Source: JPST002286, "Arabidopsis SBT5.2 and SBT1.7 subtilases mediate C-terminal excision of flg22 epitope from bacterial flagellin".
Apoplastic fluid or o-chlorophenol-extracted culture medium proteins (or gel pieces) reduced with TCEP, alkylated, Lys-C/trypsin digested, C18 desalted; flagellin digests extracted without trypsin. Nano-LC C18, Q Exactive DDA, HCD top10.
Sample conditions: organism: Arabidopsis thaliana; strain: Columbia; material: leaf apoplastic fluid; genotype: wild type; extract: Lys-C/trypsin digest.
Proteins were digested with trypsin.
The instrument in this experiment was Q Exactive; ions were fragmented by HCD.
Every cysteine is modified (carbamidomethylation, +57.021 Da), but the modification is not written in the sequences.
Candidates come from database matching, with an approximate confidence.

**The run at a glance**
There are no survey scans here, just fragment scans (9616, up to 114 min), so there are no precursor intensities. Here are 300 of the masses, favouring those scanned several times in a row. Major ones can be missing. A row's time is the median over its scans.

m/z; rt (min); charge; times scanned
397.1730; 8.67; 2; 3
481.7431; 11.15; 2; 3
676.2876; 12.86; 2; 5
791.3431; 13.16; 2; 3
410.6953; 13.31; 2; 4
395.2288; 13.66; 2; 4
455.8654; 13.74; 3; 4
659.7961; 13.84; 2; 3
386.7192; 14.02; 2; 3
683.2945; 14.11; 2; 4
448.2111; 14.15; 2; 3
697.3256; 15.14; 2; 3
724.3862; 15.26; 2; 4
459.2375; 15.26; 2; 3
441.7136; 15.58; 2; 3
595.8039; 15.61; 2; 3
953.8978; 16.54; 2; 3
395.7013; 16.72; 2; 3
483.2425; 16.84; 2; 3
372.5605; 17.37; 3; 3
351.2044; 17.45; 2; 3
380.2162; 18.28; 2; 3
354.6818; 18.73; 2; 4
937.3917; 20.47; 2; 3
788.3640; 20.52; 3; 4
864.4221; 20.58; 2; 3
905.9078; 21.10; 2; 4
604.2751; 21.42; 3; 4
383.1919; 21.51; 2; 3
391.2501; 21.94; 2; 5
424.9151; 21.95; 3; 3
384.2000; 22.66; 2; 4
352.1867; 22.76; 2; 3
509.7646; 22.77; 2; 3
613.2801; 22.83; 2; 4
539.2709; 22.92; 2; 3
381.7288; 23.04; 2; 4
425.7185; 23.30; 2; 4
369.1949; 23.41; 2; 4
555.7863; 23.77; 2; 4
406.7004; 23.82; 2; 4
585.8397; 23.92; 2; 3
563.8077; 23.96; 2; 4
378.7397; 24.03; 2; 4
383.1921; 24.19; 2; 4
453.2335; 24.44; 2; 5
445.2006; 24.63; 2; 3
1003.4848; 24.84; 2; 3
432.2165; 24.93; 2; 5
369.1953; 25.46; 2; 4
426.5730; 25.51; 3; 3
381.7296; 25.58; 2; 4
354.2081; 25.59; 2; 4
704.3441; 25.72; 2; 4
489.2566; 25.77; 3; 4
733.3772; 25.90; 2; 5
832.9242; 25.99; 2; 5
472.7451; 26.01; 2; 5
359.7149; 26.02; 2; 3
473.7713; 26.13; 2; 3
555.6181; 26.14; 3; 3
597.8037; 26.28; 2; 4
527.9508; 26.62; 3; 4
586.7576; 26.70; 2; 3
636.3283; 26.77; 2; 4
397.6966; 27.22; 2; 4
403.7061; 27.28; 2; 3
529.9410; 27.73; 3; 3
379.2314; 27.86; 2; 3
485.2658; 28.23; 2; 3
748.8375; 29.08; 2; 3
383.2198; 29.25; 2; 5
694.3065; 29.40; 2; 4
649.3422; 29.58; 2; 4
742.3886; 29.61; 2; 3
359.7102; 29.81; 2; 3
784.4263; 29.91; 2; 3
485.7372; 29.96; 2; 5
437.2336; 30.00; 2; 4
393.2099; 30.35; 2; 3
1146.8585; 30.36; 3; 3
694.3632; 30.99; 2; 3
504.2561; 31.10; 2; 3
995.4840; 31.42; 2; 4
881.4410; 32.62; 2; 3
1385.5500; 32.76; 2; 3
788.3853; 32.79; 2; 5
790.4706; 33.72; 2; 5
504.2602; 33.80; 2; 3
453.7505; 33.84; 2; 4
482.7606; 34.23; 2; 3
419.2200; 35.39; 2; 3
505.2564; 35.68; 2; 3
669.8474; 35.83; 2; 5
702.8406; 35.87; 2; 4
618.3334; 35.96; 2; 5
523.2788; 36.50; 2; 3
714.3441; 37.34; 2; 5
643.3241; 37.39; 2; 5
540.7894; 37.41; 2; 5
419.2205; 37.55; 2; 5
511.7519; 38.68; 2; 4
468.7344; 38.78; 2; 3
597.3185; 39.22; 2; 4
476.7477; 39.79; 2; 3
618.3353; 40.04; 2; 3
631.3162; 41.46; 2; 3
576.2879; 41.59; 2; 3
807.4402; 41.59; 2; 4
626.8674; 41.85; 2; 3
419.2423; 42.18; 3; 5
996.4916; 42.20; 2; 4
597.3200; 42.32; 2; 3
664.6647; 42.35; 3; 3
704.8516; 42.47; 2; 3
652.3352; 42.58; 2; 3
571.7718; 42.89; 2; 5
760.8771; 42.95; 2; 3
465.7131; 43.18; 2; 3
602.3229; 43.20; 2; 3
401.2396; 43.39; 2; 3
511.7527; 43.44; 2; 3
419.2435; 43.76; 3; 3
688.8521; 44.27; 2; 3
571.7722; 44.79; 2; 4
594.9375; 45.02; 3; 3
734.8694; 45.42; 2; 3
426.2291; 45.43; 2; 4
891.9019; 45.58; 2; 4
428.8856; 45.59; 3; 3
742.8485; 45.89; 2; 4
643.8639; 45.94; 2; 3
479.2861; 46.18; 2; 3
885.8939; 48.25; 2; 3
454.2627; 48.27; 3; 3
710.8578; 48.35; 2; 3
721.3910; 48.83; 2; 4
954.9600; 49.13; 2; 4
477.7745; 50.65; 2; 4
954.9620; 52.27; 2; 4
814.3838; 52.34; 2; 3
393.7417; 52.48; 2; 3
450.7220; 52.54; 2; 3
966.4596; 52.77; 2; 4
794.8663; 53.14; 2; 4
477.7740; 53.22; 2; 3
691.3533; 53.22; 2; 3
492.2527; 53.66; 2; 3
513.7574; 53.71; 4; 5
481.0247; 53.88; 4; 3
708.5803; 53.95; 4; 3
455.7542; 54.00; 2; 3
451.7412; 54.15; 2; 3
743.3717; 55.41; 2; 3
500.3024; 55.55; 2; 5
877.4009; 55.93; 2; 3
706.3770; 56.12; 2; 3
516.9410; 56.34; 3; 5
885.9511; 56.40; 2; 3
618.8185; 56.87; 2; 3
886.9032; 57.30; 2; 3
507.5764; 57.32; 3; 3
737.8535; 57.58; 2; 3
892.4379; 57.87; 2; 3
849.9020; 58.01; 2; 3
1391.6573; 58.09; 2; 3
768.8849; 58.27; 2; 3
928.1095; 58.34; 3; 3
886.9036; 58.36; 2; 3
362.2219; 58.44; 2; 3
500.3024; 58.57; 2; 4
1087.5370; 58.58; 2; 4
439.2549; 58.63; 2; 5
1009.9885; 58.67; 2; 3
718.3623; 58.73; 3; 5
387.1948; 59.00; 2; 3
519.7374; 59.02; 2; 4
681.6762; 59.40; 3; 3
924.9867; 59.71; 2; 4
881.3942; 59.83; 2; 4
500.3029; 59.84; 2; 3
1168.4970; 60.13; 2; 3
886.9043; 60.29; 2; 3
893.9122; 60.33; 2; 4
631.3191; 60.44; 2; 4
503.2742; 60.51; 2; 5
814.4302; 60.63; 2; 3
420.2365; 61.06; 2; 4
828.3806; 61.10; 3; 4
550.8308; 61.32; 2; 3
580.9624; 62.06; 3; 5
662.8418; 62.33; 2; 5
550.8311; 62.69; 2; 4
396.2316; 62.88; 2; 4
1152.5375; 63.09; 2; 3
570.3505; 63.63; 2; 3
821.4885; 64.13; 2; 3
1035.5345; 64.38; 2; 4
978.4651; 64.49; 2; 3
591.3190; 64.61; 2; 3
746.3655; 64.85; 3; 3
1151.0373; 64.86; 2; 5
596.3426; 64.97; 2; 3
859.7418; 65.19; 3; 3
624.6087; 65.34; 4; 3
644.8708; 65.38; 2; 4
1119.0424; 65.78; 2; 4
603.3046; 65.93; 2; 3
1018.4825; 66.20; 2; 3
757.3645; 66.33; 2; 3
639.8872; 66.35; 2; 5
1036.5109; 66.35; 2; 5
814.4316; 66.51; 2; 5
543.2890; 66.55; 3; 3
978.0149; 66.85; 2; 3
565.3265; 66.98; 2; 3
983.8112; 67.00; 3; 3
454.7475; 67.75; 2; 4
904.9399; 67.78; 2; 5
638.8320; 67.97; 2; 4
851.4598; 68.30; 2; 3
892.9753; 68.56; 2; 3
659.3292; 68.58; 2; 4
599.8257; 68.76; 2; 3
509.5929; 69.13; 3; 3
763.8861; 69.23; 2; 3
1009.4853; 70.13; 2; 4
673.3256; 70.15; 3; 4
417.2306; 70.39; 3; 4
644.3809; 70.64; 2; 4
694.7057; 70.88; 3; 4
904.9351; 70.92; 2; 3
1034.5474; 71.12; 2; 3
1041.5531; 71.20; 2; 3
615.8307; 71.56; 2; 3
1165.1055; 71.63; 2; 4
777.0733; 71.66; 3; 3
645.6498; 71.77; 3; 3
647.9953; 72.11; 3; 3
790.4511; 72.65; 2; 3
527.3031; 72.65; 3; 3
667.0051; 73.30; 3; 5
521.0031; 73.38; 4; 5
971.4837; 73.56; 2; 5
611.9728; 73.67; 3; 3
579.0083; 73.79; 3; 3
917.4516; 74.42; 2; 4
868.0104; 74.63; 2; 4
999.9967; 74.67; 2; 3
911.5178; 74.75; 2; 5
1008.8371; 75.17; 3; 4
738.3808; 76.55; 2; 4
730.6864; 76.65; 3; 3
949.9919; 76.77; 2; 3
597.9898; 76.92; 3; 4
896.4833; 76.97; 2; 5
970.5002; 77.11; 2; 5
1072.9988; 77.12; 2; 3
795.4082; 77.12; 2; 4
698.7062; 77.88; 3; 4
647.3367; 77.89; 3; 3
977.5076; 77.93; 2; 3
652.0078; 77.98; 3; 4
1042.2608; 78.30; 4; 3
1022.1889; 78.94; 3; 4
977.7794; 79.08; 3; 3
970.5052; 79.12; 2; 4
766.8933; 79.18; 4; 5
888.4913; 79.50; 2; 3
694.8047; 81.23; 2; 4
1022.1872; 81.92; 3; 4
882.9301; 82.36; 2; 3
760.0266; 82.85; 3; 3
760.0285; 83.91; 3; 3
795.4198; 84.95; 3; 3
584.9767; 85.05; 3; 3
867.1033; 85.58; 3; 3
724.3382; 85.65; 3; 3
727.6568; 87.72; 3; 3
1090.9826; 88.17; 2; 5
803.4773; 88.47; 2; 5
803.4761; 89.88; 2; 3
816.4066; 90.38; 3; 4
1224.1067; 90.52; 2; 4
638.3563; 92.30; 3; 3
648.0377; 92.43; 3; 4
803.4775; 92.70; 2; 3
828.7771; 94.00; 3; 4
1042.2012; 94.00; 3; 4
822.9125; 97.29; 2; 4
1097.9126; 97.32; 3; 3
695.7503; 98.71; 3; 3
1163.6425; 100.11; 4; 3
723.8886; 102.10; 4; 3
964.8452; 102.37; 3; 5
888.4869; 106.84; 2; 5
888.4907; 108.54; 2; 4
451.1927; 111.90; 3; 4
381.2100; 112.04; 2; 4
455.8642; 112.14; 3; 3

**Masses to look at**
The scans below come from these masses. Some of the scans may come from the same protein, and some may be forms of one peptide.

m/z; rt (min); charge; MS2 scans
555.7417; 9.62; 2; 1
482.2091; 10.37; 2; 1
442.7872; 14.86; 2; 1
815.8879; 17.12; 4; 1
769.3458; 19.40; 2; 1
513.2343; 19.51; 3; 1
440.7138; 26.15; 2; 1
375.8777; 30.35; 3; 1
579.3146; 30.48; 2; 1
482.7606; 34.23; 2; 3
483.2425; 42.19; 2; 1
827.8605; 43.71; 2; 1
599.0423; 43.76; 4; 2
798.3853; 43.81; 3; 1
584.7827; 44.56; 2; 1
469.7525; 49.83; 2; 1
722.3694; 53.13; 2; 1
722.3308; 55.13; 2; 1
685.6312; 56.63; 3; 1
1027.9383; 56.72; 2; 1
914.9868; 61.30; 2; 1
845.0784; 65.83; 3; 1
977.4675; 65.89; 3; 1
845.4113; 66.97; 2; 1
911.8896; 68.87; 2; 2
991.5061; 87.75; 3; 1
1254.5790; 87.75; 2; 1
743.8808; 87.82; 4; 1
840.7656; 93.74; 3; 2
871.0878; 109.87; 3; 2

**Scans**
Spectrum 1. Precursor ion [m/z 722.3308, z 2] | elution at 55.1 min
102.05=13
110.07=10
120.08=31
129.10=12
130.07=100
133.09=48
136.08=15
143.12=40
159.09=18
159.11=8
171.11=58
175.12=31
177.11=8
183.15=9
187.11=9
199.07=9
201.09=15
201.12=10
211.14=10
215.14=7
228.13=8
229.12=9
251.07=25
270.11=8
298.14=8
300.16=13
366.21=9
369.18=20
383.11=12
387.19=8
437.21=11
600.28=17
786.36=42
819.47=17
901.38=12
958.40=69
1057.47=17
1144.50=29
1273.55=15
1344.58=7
Matches:
  VAESVGDWYFDR [0.99]
Source protein: Pectin acetylesterase 3 (PAE3, O80731, Arabidopsis thaliana) (or a close relative)
Annotation: 175.12 y1; 437.21 y3; 600.28 y4; 786.36 y5; 901.38 y6; 958.40 y7; 1057.47 y8; 1144.50 y9; 1273.55 y10; 1344.58 y11; 171.11 b2; 300.16 b3; 387.19 b4; 369.18 b4-H2O; 143.12 a2; 159.11 internal-SV-CO; 187.11 internal-SV; 201.09 internal-AE; 102.05 immonium E; 120.08 immonium F; 136.08 immonium Y; 159.09 immonium W

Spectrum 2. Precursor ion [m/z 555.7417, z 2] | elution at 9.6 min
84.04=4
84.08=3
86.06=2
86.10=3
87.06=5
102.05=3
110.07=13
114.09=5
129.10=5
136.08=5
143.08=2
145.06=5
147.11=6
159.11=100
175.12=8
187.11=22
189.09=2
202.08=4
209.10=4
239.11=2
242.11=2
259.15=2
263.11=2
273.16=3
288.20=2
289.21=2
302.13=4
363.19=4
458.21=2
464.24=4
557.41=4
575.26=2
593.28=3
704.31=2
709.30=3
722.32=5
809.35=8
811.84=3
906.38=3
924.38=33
Matches:
  SVDSEETSEK [0.99]
Source protein: Calreticulin-2 (CRT2, Q38858, Arabidopsis thaliana)
Annotation: 147.11 y1; 363.19 y3; 464.24 y4; 593.28 y5; 722.32 y6; 809.35 y7; 924.38 y8; 187.11 b2; 302.13 b3; 129.10 y1-H2O; 575.26 y5-H2O; 704.31 y6-H2O; 906.38 y8-H2O; 159.11 a2; 189.09 internal-TS; 84.04 immonium E-H2O; 84.08 immonium K-NH3; 102.05 immonium E

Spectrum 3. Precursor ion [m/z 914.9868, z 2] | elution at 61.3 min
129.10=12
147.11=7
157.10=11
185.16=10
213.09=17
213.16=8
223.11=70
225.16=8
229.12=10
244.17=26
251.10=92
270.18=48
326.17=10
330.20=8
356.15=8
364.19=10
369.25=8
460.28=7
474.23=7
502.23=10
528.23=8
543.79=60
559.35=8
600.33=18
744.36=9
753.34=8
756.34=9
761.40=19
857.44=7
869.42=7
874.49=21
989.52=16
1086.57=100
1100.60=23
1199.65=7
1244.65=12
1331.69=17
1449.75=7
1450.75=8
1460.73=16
Matches:
  GVLVESGSPEEFQLLPK [0.99]
Source protein: Monodehydroascorbate reductase, chloroplastic/mitochondrial (MDAR5, P92947, Arabidopsis thaliana)
Annotation: 147.11 y1; 244.17 y2; 1100.60 y9; 1244.65 y11; 1331.69 y12; 1460.73 y13; 157.10 b2; 270.18 b3; 369.25 b4; 129.10 a2; 356.15 internal-PEE; 744.36 internal-PEEFQL

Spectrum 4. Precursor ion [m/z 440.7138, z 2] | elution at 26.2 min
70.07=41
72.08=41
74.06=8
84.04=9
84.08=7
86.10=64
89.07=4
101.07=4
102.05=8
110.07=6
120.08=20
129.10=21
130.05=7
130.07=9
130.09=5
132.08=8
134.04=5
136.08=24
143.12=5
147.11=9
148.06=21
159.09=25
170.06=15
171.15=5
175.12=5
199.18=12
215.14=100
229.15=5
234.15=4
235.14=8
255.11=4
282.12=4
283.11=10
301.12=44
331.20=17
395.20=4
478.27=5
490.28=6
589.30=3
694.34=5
Matches:
  WSEFPSK [0.99]
Source protein: Alpha-glucan phosphorylase 2, cytosolic (PHS2, Q9SD76, Arabidopsis thaliana)
Annotation: 147.11 y1; 234.15 y2; 331.20 y3; 478.27 y4; 694.34 y6; 129.10 y1-H2O; 130.09 y1-NH3; 589.30 y5-H2O; 70.07 immonium P; 84.04 immonium E-H2O; 84.08 immonium K-NH3; 102.05 immonium E; 120.08 immonium F; 159.09 immonium W

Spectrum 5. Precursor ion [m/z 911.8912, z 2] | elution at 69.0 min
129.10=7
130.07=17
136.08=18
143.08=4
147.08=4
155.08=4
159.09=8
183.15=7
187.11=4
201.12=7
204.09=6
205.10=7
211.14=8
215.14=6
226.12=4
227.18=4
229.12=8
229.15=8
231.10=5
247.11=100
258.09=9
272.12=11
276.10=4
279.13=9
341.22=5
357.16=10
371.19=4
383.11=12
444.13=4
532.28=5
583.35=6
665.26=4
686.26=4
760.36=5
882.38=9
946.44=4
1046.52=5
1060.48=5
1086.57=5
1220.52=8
Matches:
  AAEVGQGFWNCPCVPM [0.99]
Source protein: Ferredoxin-thioredoxin reductase catalytic chain, chloroplastic (FTRC, Q9SJ89, Arabidopsis thaliana)
Annotation: 247.11 y2; 143.08 b2; 272.12 b3; 371.19 b4; 760.36 b8; 946.44 b9; 1060.48 b10; 1220.52 b11; 201.12 internal-EV-CO; 205.10 internal-GF; 229.12 internal-EV; 258.09 internal-CP; 357.16 internal-PCV; 159.09 immonium W

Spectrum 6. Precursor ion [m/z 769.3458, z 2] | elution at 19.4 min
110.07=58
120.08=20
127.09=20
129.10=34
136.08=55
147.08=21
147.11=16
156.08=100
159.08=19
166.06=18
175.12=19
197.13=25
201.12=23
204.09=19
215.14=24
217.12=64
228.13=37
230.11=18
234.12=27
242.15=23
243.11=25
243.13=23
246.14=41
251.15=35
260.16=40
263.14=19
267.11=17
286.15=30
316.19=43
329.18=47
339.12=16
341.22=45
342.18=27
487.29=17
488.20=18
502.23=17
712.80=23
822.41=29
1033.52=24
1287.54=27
Matches:
  IHGCELHEGDWGK [0.90]
Source protein: MLP-like protein 43 (MLP43, Q9SSK5, Arabidopsis thaliana)
Annotation: 147.11 y1; 1287.54 y11; 712.80 y12²⁺; 251.15 b2; 129.10 y1-H2O; 110.07 immonium H

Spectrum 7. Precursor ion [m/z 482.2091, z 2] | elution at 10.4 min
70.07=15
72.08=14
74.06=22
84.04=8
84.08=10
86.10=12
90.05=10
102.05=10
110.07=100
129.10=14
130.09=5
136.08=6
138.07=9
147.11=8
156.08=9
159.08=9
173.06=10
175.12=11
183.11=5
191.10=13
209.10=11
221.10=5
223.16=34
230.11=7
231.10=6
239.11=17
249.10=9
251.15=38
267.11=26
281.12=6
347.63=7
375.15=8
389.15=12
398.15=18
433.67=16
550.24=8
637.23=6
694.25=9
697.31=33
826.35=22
Matches:
  HEFSCQR [0.99]
Source protein: Protein trichome birefringence-like 41 (TBL41, F4IWA8, Arabidopsis thaliana)
Annotation: 175.12 y1; 550.24 y4; 697.31 y5; 826.35 y6; 267.11 b2; 249.10 b2-H2O; 239.11 a2; 84.04 immonium E-H2O; 102.05 immonium E; 110.07 immonium H

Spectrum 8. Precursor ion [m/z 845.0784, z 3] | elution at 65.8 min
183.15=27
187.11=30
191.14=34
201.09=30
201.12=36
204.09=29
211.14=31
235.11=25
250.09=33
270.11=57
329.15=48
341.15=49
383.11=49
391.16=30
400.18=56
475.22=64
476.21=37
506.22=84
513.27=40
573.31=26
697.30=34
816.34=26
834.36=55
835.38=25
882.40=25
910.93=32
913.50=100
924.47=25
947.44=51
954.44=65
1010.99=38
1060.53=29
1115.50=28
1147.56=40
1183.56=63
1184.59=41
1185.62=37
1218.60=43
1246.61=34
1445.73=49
Matches:
  AEQALLSGCSAGGLASILHCDQFK [0.99]
Source protein: Pectin acetylesterase 3 (PAE3, O80731, Arabidopsis thaliana)
Annotation: 697.30 y5; 834.36 y6; 947.44 y7; 1060.53 y8; 1147.56 y9; 1218.60 y10; 1445.73 y13; 910.93 y17²⁺; 954.44 y18²⁺; 1010.99 y19²⁺; 201.09 b2; 329.15 b3; 400.18 b4; 513.27 b5; 816.34 y6-H2O

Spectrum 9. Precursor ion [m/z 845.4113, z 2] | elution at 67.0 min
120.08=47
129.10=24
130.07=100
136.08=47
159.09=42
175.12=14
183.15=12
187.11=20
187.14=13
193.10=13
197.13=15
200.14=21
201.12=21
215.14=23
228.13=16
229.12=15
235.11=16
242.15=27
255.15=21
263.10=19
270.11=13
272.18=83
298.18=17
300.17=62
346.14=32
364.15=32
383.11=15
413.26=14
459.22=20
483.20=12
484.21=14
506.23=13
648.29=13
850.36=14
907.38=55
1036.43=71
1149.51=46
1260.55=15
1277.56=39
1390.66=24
Matches:
  WLIQLEGGGWCNTR [0.99]
Source protein: Pectin acetylesterase 3 (PAE3, O80731, Arabidopsis thaliana)
Annotation: 175.12 y1; 850.36 y7; 907.38 y8; 1036.43 y9; 1149.51 y10; 1277.56 y11; 1390.66 y12; 300.17 b2; 413.26 b3; 1260.55 y11-NH3; 272.18 a2; 242.15 internal-IQ; 159.09 immonium W

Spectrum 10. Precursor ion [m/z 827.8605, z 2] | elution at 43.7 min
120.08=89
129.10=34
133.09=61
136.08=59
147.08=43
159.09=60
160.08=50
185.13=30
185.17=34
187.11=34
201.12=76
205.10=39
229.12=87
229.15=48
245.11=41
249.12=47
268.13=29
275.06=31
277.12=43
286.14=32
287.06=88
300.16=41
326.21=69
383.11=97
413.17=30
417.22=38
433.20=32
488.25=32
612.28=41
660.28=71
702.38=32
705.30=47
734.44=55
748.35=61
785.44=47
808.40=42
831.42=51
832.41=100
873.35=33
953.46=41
Matches:
  WCEFAEPVDGESTK [0.60]
Source protein: Beta-ureidopropionase (PYD3, Q8H183, Arabidopsis thaliana), if the peptide is right
Annotation: 832.41 y8; 129.10 y1-H2O; 120.08 immonium F; 159.09 immonium W

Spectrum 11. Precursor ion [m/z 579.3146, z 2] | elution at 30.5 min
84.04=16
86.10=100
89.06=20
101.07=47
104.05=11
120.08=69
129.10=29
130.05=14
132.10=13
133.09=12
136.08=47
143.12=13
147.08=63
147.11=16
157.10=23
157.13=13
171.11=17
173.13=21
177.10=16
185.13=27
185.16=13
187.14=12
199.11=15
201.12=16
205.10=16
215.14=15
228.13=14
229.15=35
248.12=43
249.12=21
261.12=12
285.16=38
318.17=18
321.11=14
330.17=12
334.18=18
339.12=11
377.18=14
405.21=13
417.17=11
Matches: not identified

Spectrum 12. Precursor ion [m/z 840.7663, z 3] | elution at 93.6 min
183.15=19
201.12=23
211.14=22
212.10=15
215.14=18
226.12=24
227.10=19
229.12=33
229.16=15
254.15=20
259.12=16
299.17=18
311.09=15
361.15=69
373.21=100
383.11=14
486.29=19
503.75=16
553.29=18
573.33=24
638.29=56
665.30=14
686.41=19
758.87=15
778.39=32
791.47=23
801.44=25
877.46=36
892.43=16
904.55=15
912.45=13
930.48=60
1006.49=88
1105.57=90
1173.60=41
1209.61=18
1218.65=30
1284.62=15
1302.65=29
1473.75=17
Matches:
  ANNLDHIVEVIEGSVEDISLPEK [0.98]
Source protein: Protein arginine N-methyltransferase PRMT10 (PRMT10, Q9MAT5, Arabidopsis thaliana)
Annotation: 373.21 y3; 486.29 y4; 573.33 y5; 686.41 y6; 801.44 y7; 930.48 y8; 1173.60 y11; 1302.65 y12; 665.30 b6; 778.39 b7; 877.46 b8; 1006.49 b9; 503.75 b9²⁺; 1105.57 b10; 553.29 b10²⁺; 1218.65 b11; 1473.75 b14-H2O; 183.15 internal-LP-CO; 201.12 internal-IS; 211.14 internal-LP; 227.10 internal-PE; 229.12 internal-LD

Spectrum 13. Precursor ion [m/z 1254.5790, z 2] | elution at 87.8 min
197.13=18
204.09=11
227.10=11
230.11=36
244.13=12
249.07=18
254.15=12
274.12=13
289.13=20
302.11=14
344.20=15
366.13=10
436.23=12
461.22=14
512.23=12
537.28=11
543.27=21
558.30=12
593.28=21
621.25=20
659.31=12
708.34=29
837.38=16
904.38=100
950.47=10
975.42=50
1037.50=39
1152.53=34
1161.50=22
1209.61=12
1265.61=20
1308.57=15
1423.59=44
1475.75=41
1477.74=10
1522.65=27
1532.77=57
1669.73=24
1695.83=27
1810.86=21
Matches:
  SGVFGSYDYGPLLDSLEGNTGFGR [0.90]
Source protein: Alpha-glucan phosphorylase 2, cytosolic (PHS2, Q9SD76, Arabidopsis thaliana)
Annotation: 436.23 y4; 537.28 y5; 708.34 y7; 837.38 y8; 950.47 y9; 1037.50 y10; 1152.53 y11; 1265.61 y12; 1475.75 y14; 1532.77 y15; 1695.83 y16; 1810.86 y17; 244.13 b3; 366.13 internal-SYD

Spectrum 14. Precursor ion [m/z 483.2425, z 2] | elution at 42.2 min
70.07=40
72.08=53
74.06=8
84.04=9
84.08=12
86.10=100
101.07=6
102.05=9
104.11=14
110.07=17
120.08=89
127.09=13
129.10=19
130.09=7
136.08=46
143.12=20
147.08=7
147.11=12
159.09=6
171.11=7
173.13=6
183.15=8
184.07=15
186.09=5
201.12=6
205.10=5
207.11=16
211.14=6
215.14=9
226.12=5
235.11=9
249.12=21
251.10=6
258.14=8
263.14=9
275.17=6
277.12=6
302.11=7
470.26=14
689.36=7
Matches:
  FEDWIQK [0.95]
Source protein: hypothetical protein (AXX17_At1g03340, A0A178WEF3, Arabidopsis thaliana)
Annotation: 147.11 y1; 275.17 y2; 689.36 y5; 277.12 b2; 129.10 y1-H2O; 130.09 y1-NH3; 258.14 y2-NH3; 249.12 a2; 84.04 immonium E-H2O; 84.08 immonium K-NH3; 86.10 immonium L/I; 101.07 immonium Q; 102.05 immonium E; 120.08 immonium F; 159.09 immonium W

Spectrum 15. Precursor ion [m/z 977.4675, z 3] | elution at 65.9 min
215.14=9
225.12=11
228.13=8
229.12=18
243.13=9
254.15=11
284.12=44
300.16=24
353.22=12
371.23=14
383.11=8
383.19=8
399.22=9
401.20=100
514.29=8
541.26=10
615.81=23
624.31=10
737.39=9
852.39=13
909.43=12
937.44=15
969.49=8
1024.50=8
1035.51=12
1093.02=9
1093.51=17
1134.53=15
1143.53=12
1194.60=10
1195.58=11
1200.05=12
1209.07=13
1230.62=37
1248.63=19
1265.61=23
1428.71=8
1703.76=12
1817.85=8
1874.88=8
Matches:
  RCVAHLTGEGIAYCDLGPVDTMLPGEV [0.99]
Source protein: Malate dehydrogenase [NADP], chloroplastic (At5g58330, Q8H1E2, Arabidopsis thaliana)
Annotation: 401.20 y4; 514.29 y5; 624.31 b5; 737.39 b6; 1024.50 b9; 541.26 b10²⁺; 1194.60 b11; 1428.71 b13; 1703.76 b15; 852.39 b15²⁺; 937.44 b17²⁺; 1035.51 b19²⁺; 1093.02 b20²⁺; 1143.53 b21²⁺; 1209.07 b22²⁺; 1265.61 b23²⁺; 229.12 y2-H2O; 383.19 y4-H2O; 1248.63 b12-NH3; 1134.53 b21-H2O²⁺; 1200.05 b22-H2O²⁺; 215.14 internal-LT; 254.15 internal-GPV; 284.12 internal-PGE; 300.16 internal-EGI; 1093.51 b20²⁺ 13C

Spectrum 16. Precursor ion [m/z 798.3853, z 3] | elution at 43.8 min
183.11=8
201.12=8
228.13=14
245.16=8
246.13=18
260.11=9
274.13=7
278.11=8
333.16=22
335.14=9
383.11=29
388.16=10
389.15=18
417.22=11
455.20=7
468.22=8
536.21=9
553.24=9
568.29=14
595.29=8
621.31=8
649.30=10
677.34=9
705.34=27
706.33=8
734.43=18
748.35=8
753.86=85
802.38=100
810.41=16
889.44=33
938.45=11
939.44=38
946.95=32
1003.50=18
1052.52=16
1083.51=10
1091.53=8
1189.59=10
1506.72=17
Matches:
  GAVCLDGTLPGYHLHPGSGSGANR [0.99]
Source protein: Pectin acetylesterase 3 (PAE3, O80731, Arabidopsis thaliana)
Annotation: 417.22 y4; 802.38 y9; 939.44 y10; 1052.52 y11; 1189.59 y12; 595.29 y12²⁺; 1506.72 y15; 753.86 y15²⁺; 810.41 y16²⁺; 889.44 y18²⁺; 946.95 y19²⁺; 1003.50 y20²⁺; 1083.51 y21²⁺; 228.13 b3; 388.16 b4; 260.11 internal-VC; 389.15 internal-CLD; 455.20 internal-PGYH; 568.29 internal-PGYHL

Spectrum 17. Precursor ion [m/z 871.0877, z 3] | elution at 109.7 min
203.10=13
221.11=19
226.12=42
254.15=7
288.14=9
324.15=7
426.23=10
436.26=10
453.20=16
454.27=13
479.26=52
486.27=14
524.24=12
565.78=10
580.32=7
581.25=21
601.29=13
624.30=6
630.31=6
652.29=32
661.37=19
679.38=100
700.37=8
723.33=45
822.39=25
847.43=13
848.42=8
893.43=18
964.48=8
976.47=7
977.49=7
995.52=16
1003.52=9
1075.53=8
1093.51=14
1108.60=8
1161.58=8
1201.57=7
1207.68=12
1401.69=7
Matches: no peptide assigned

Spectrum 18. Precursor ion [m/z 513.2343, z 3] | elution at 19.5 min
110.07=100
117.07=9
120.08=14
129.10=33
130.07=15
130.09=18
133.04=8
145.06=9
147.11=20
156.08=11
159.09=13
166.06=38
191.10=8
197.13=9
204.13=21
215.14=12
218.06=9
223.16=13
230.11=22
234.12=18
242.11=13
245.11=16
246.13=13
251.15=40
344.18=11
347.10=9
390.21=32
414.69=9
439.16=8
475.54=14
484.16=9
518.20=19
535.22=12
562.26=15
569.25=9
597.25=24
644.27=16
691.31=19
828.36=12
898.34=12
Matches:
  IHGCELHEGDWGK [0.99]
Source protein: MLP-like protein 43 (MLP43, Q9SSK5, Arabidopsis thaliana)
Annotation: 147.11 y1; 204.13 y2; 390.21 y3; 562.26 y5; 691.31 y6; 828.36 y7; 414.69 y7²⁺; 644.27 y11²⁺; 475.54 y12³⁺; 251.15 b2; 597.25 b5; 129.10 y1-H2O; 130.09 y1-NH3; 223.16 a2; 569.25 a5; 218.06 internal-GC; 347.10 internal-GCE; 439.16 internal-HEGD; 484.16 internal-HGCE; 110.07 immonium H; 133.04 immonium C(cam); 159.09 immonium W

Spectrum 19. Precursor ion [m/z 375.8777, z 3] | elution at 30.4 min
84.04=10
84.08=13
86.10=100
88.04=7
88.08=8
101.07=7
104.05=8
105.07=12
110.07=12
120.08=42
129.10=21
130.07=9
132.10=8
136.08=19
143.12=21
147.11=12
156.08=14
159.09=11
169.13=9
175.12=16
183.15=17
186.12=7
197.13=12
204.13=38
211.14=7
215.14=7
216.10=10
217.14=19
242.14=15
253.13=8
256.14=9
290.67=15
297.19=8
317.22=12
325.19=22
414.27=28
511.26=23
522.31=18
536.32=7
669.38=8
Matches:
  SQIQFPIHR [0.98]
Source protein: a variant or close relative of Phosphoglycerate mutase family protein (At3g60450, A0A1I9LN21, Arabidopsis thaliana)
Annotation: 175.12 y1; 522.31 y4; 669.38 y5; 216.10 b2; 84.04 immonium Q-NH3; 86.10 immonium L/I; 101.07 immonium Q; 110.07 immonium H; 120.08 immonium F

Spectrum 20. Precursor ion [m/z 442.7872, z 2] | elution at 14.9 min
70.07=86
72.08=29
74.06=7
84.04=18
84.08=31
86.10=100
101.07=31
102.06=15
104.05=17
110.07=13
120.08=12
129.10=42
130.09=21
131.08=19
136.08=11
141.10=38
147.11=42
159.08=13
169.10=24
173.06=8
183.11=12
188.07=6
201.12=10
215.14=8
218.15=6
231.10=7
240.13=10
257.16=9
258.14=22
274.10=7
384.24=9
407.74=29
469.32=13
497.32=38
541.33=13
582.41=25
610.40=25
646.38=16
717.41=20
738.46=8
Matches:
  RGGLLIQK [0.80]
Annotation: 147.11 y1; 384.24 b4; 497.32 b5; 610.40 b6; 738.46 b7; 129.10 y1-H2O; 130.09 y1-NH3; 257.16 y2-H2O; 258.14 y2-NH3; 469.32 a5; 582.41 a6; 84.04 immonium Q-NH3; 84.08 immonium K-NH3; 86.10 immonium L/I; 101.07 immonium Q

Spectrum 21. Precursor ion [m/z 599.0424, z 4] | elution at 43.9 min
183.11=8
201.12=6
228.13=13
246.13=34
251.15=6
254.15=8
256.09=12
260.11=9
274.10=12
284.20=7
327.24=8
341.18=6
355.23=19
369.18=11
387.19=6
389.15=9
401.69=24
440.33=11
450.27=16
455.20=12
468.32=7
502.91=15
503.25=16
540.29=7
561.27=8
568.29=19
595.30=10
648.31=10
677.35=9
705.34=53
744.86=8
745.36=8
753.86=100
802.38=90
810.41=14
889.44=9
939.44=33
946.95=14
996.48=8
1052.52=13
Same neutral mass as scan 16, in a different charge state and at about the same time. The peaks in common include that scan's y9, y10, y11, y12²⁺, y15²⁺, y16²⁺, y18²⁺ and y19²⁺.
Matches:
  GAVCLDGTLPGYHLHPGSGSGANR [0.99]
Source protein: Pectin acetylesterase 3 (PAE3, O80731, Arabidopsis thaliana)
Annotation: 561.27 y6; 648.31 y7; 802.38 y9; 401.69 y9²⁺; 939.44 y10; 1052.52 y11; 595.30 y12²⁺; 753.86 y15²⁺; 502.91 y15³⁺; 810.41 y16²⁺; 889.44 y18²⁺; 946.95 y19²⁺; 228.13 b3; 744.86 y15-H2O²⁺; 745.36 y15-NH3²⁺; 251.15 internal-HL; 260.11 internal-VC; 387.19 internal-LDGT; 389.15 internal-CLD; 455.20 internal-PGYH; 568.29 internal-PGYHL; 503.25 y15³⁺ 13C

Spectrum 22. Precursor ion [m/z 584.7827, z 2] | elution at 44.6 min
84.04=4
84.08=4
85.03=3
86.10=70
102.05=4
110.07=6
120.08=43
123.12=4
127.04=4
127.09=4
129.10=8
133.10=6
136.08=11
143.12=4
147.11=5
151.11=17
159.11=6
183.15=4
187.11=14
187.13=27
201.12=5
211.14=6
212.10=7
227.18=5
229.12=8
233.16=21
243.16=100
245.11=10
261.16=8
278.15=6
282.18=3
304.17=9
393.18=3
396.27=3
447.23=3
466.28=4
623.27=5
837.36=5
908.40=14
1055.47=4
Matches:
  IFADVTEDMK [0.95]
Source protein: Aldehyde dehydrogenase family 2 member C4 (ALDH2C4, Q56YU0, Arabidopsis thaliana)
Annotation: 147.11 y1; 278.15 y2; 393.18 y3; 623.27 y5; 837.36 y7; 908.40 y8; 1055.47 y9; 261.16 b2; 129.10 y1-H2O; 233.16 a2; 84.04 immonium E-H2O; 84.08 immonium K-NH3; 86.10 immonium L/I; 102.05 immonium E; 120.08 immonium F

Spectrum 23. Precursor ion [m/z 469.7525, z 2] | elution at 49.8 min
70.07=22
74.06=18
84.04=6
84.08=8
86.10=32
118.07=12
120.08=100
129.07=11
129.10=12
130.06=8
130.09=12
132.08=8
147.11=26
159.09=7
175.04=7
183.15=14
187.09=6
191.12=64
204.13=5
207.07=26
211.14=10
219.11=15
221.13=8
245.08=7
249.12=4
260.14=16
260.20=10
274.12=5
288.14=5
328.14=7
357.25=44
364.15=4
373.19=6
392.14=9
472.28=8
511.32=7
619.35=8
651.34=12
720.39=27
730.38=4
Matches:
  AFTFDPIK [0.99]
Source protein: Thiamine thiazole synthase, chloroplastic (THI1, Q38814, Arabidopsis thaliana)
Annotation: 147.11 y1; 260.20 y2; 357.25 y3; 472.28 y4; 619.35 y5; 720.39 y6; 219.11 b2; 129.10 y1-H2O; 130.09 y1-NH3; 191.12 a2; 183.15 internal-PI-CO; 211.14 internal-PI; 221.13 internal-FT-CO; 249.12 internal-FT; 364.15 internal-TFD; 70.07 immonium P; 74.06 immonium T; 84.08 immonium K-NH3; 86.10 immonium L/I; 120.08 immonium F

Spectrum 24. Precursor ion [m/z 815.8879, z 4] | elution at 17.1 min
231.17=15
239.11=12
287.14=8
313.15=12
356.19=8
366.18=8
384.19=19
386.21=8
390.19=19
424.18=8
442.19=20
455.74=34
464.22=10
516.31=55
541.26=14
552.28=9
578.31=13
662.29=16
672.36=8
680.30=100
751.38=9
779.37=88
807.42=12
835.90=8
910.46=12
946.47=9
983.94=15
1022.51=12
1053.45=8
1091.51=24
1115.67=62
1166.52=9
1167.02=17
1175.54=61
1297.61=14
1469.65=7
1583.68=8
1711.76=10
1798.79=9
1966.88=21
Matches: no reliable match

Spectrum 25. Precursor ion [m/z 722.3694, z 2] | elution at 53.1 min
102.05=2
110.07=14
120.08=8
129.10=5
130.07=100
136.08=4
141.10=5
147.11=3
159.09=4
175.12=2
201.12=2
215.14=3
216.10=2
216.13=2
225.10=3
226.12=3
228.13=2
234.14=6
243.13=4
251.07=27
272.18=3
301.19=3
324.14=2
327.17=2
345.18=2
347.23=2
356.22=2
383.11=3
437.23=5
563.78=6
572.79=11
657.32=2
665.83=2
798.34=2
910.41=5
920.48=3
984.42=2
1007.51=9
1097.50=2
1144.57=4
Matches:
  IWHSAMEELLSK [0.99]
Source protein: Pectin acetylesterase 3 (PAE3, O80731, Arabidopsis thaliana)
Annotation: 147.11 y1; 234.14 y2; 347.23 y3; 920.48 y8; 1007.51 y9; 1144.57 y10; 572.79 y10²⁺; 665.83 y11²⁺; 437.23 b3; 984.42 b8; 129.10 y1-H2O; 216.13 y2-H2O; 563.78 y10-H2O²⁺; 657.32 y11-NH3²⁺; 272.18 a2; 356.22 internal-ELL; 102.05 immonium E; 110.07 immonium H; 159.09 immonium W

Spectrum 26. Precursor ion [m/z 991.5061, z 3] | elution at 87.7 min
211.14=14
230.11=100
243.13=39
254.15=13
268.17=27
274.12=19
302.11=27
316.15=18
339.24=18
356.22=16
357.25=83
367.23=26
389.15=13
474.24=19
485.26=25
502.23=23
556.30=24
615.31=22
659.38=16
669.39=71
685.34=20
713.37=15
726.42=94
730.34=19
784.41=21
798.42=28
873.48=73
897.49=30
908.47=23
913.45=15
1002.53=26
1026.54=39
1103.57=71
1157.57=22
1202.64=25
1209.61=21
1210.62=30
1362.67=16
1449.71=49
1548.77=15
Matches:
  LEIELAEVEMPGLVSCVTEFGPSQPLK [0.99]
Source protein: Adenosylhomocysteinase 2 (SAHH2, Q9LK36, Arabidopsis thaliana)
Annotation: 357.25 y3; 726.42 y7; 873.48 y8; 1002.53 y9; 1103.57 y10; 1202.64 y11; 1362.67 y12; 1449.71 y13; 1548.77 y14; 908.47 y17²⁺; 243.13 b2; 356.22 b3; 485.26 b4; 798.42 b7; 897.49 b8; 1026.54 b9; 1157.57 b10; 339.24 y3-H2O; 211.14 internal-PL; 268.17 internal-PGL; 367.23 internal-PGLV

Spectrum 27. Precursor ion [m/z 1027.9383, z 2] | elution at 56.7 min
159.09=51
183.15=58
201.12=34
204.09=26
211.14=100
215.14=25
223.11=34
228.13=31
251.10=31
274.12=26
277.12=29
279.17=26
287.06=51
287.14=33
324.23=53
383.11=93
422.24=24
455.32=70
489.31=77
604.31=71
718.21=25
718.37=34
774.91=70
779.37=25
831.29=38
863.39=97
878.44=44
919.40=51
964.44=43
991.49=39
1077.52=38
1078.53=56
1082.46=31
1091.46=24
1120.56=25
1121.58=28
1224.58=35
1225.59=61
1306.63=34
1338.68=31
Matches:
  ECHCMLFLTPDNDFAGK [0.90]
Source protein: Ferredoxin-thioredoxin reductase catalytic chain, chloroplastic (FTRC, Q9SJ89, Arabidopsis thaliana)
Annotation: 422.24 y4; 863.39 y8; 964.44 y9; 1077.52 y10; 1224.58 y11; 718.21 b5; 831.29 b6

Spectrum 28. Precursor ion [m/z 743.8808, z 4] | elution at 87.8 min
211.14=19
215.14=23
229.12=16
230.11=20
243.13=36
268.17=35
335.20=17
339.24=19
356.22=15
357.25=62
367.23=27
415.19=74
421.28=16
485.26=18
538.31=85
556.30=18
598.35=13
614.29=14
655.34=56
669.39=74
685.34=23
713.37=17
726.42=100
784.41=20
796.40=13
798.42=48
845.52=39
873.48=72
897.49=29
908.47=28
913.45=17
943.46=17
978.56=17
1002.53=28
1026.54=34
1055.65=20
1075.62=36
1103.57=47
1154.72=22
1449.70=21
Same neutral mass as scan 26, at another charge and at about the same time. The peaks in common include that scan's b9, y3, y7, y8, y9, y10, y13 and y17²⁺.
Matches:
  LEIELAEVEMPGLVSCVTEFGPSQPLK [0.99]
Source protein: Adenosylhomocysteinase 2 (SAHH2, Q9LK36, Arabidopsis thaliana)
Annotation: 357.25 y3; 335.20 y6²⁺; 726.42 y7; 873.48 y8; 1002.53 y9; 1103.57 y10; 1449.70 y13; 908.47 y17²⁺; 243.13 b2; 356.22 b3; 485.26 b4; 598.35 b5; 798.42 b7; 897.49 b8; 1026.54 b9; 339.24 y3-H2O; 215.14 a2; 211.14 internal-PL; 229.12 internal-EV; 268.17 internal-PGL; 367.23 internal-PGLV

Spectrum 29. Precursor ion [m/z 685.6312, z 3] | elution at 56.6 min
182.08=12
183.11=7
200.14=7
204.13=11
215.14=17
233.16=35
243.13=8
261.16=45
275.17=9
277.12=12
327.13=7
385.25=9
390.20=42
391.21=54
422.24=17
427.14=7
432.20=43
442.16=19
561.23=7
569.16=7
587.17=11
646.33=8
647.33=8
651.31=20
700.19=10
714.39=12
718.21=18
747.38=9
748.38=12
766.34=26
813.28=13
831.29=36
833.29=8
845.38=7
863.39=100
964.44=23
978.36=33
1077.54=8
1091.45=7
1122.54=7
The same neutral mass as scan 27, in a different charge state and at about the same time. Shared peaks include that scan's b5, b6, y4, y8 and y9.
Matches:
  ECHCMLFLTPDNDFAGK [0.99]
Source protein: Ferredoxin-thioredoxin reductase catalytic chain, chloroplastic (FTRC, Q9SJ89, Arabidopsis thaliana)
Annotation: 204.13 y2; 275.17 y3; 422.24 y4; 651.31 y6; 766.34 y7; 863.39 y8; 432.20 y8²⁺; 964.44 y9; 427.14 b3; 587.17 b4; 718.21 b5; 831.29 b6; 978.36 b7; 1091.45 b8; 845.38 y8-H2O; 569.16 b4-H2O; 813.28 b6-H2O; 215.14 internal-LT; 233.16 internal-LF-CO; 261.16 internal-LF; 327.13 internal-PDN; 442.16 internal-PDND

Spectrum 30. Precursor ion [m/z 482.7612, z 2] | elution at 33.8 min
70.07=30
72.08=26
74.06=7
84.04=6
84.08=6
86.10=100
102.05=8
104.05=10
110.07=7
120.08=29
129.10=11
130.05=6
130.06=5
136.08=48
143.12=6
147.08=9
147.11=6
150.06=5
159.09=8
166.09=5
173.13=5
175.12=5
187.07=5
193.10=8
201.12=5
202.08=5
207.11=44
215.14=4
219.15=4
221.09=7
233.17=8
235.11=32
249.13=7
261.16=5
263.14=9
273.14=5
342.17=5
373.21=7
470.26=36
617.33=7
Matches:
  AYLFPPEK [0.80]
Source protein: Monodehydroascorbate reductase, chloroplastic/mitochondrial (MDAR5, P92947, Arabidopsis thaliana), if the peptide is right
Annotation: 147.11 y1; 373.21 y3; 470.26 y4; 617.33 y5; 235.11 b2; 129.10 y1-H2O; 207.11 a2; 233.17 internal-LF-CO; 261.16 internal-LF; 70.07 immonium P; 84.04 immonium E-H2O; 84.08 immonium K-NH3; 86.10 immonium L/I; 102.05 immonium E; 120.08 immonium F; 136.08 immonium Y

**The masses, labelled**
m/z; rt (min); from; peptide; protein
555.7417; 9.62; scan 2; SVDSEETSEK; CRT2
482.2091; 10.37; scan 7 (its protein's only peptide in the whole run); HEFSCQR; TBL41 (rests on one peptide)
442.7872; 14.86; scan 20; RGGLLIQK (uncertain); -
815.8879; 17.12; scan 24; unlabelled; -
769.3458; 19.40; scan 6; IHGCELHEGDWGK; MLP43
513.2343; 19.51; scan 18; IHGCELHEGDWGK; MLP43
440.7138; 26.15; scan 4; WSEFPSK; PHS2
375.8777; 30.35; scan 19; SQIQFPIHR; a variant or close relative of Phosphoglycerate mutase family protein (A0A1I9LN21)
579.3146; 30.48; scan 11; unlabelled; -
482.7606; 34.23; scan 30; AYLFPPEK (uncertain); MDAR5, if the peptide is right
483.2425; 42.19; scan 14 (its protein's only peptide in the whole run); FEDWIQK; hypothetical protein (A0A178WEF3) (rests on one peptide)
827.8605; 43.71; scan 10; WCEFAEPVDGESTK (uncertain); PYD3, if the peptide is right
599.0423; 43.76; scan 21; GAVCLDGTLPGYHLHPGSGSGANR; PAE3
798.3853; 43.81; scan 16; GAVCLDGTLPGYHLHPGSGSGANR; PAE3
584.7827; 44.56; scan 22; IFADVTEDMK; ALDH2C4
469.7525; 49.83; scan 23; AFTFDPIK; THI1
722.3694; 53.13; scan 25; IWHSAMEELLSK; PAE3
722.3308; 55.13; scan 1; VAESVGDWYFDR; PAE3 (or a close relative)
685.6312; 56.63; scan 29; ECHCMLFLTPDNDFAGK; FTRC
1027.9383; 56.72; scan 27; ECHCMLFLTPDNDFAGK; FTRC
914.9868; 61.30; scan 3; GVLVESGSPEEFQLLPK; MDAR5
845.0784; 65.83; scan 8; AEQALLSGCSAGGLASILHCDQFK; PAE3
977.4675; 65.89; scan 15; RCVAHLTGEGIAYCDLGPVDTMLPGEV; At5g58330
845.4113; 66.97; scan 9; WLIQLEGGGWCNTR; PAE3
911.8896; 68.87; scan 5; AAEVGQGFWNCPCVPM; FTRC
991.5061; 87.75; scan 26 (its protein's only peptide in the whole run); LEIELAEVEMPGLVSCVTEFGPSQPLK; SAHH2 (rests on one peptide)
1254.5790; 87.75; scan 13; SGVFGSYDYGPLLDSLEGNTGFGR; PHS2
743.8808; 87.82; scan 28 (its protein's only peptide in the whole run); LEIELAEVEMPGLVSCVTEFGPSQPLK; SAHH2 (rests on one peptide)
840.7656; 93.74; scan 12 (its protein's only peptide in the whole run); ANNLDHIVEVIEGSVEDISLPEK; PRMT10 (rests on one peptide)
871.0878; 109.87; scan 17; unlabelled; -

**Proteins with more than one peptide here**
- Scans 1, 8, 9, 16, 21 and 25: 5 peptides of Pectin acetylesterase 3 (PAE3, O80731, Arabidopsis thaliana). These scans cover residues 65-102, 173-184, 189-212 and 383-394 of its 416 residues. 1 of the peptides could also come from a close relative.
- Scans 4 and 13: 2 peptides of Alpha-glucan phosphorylase 2, cytosolic (PHS2, Q9SD76, Arabidopsis thaliana). These scans cover residues 328-334 and 752-775 of its 841 residues.
- Scans 5, 27 and 29: 2 peptides of Ferredoxin-thioredoxin reductase catalytic chain, chloroplastic (FTRC, Q9SJ89, Arabidopsis thaliana). These scans cover residues 94-109 and 114-130 of its 146 residues.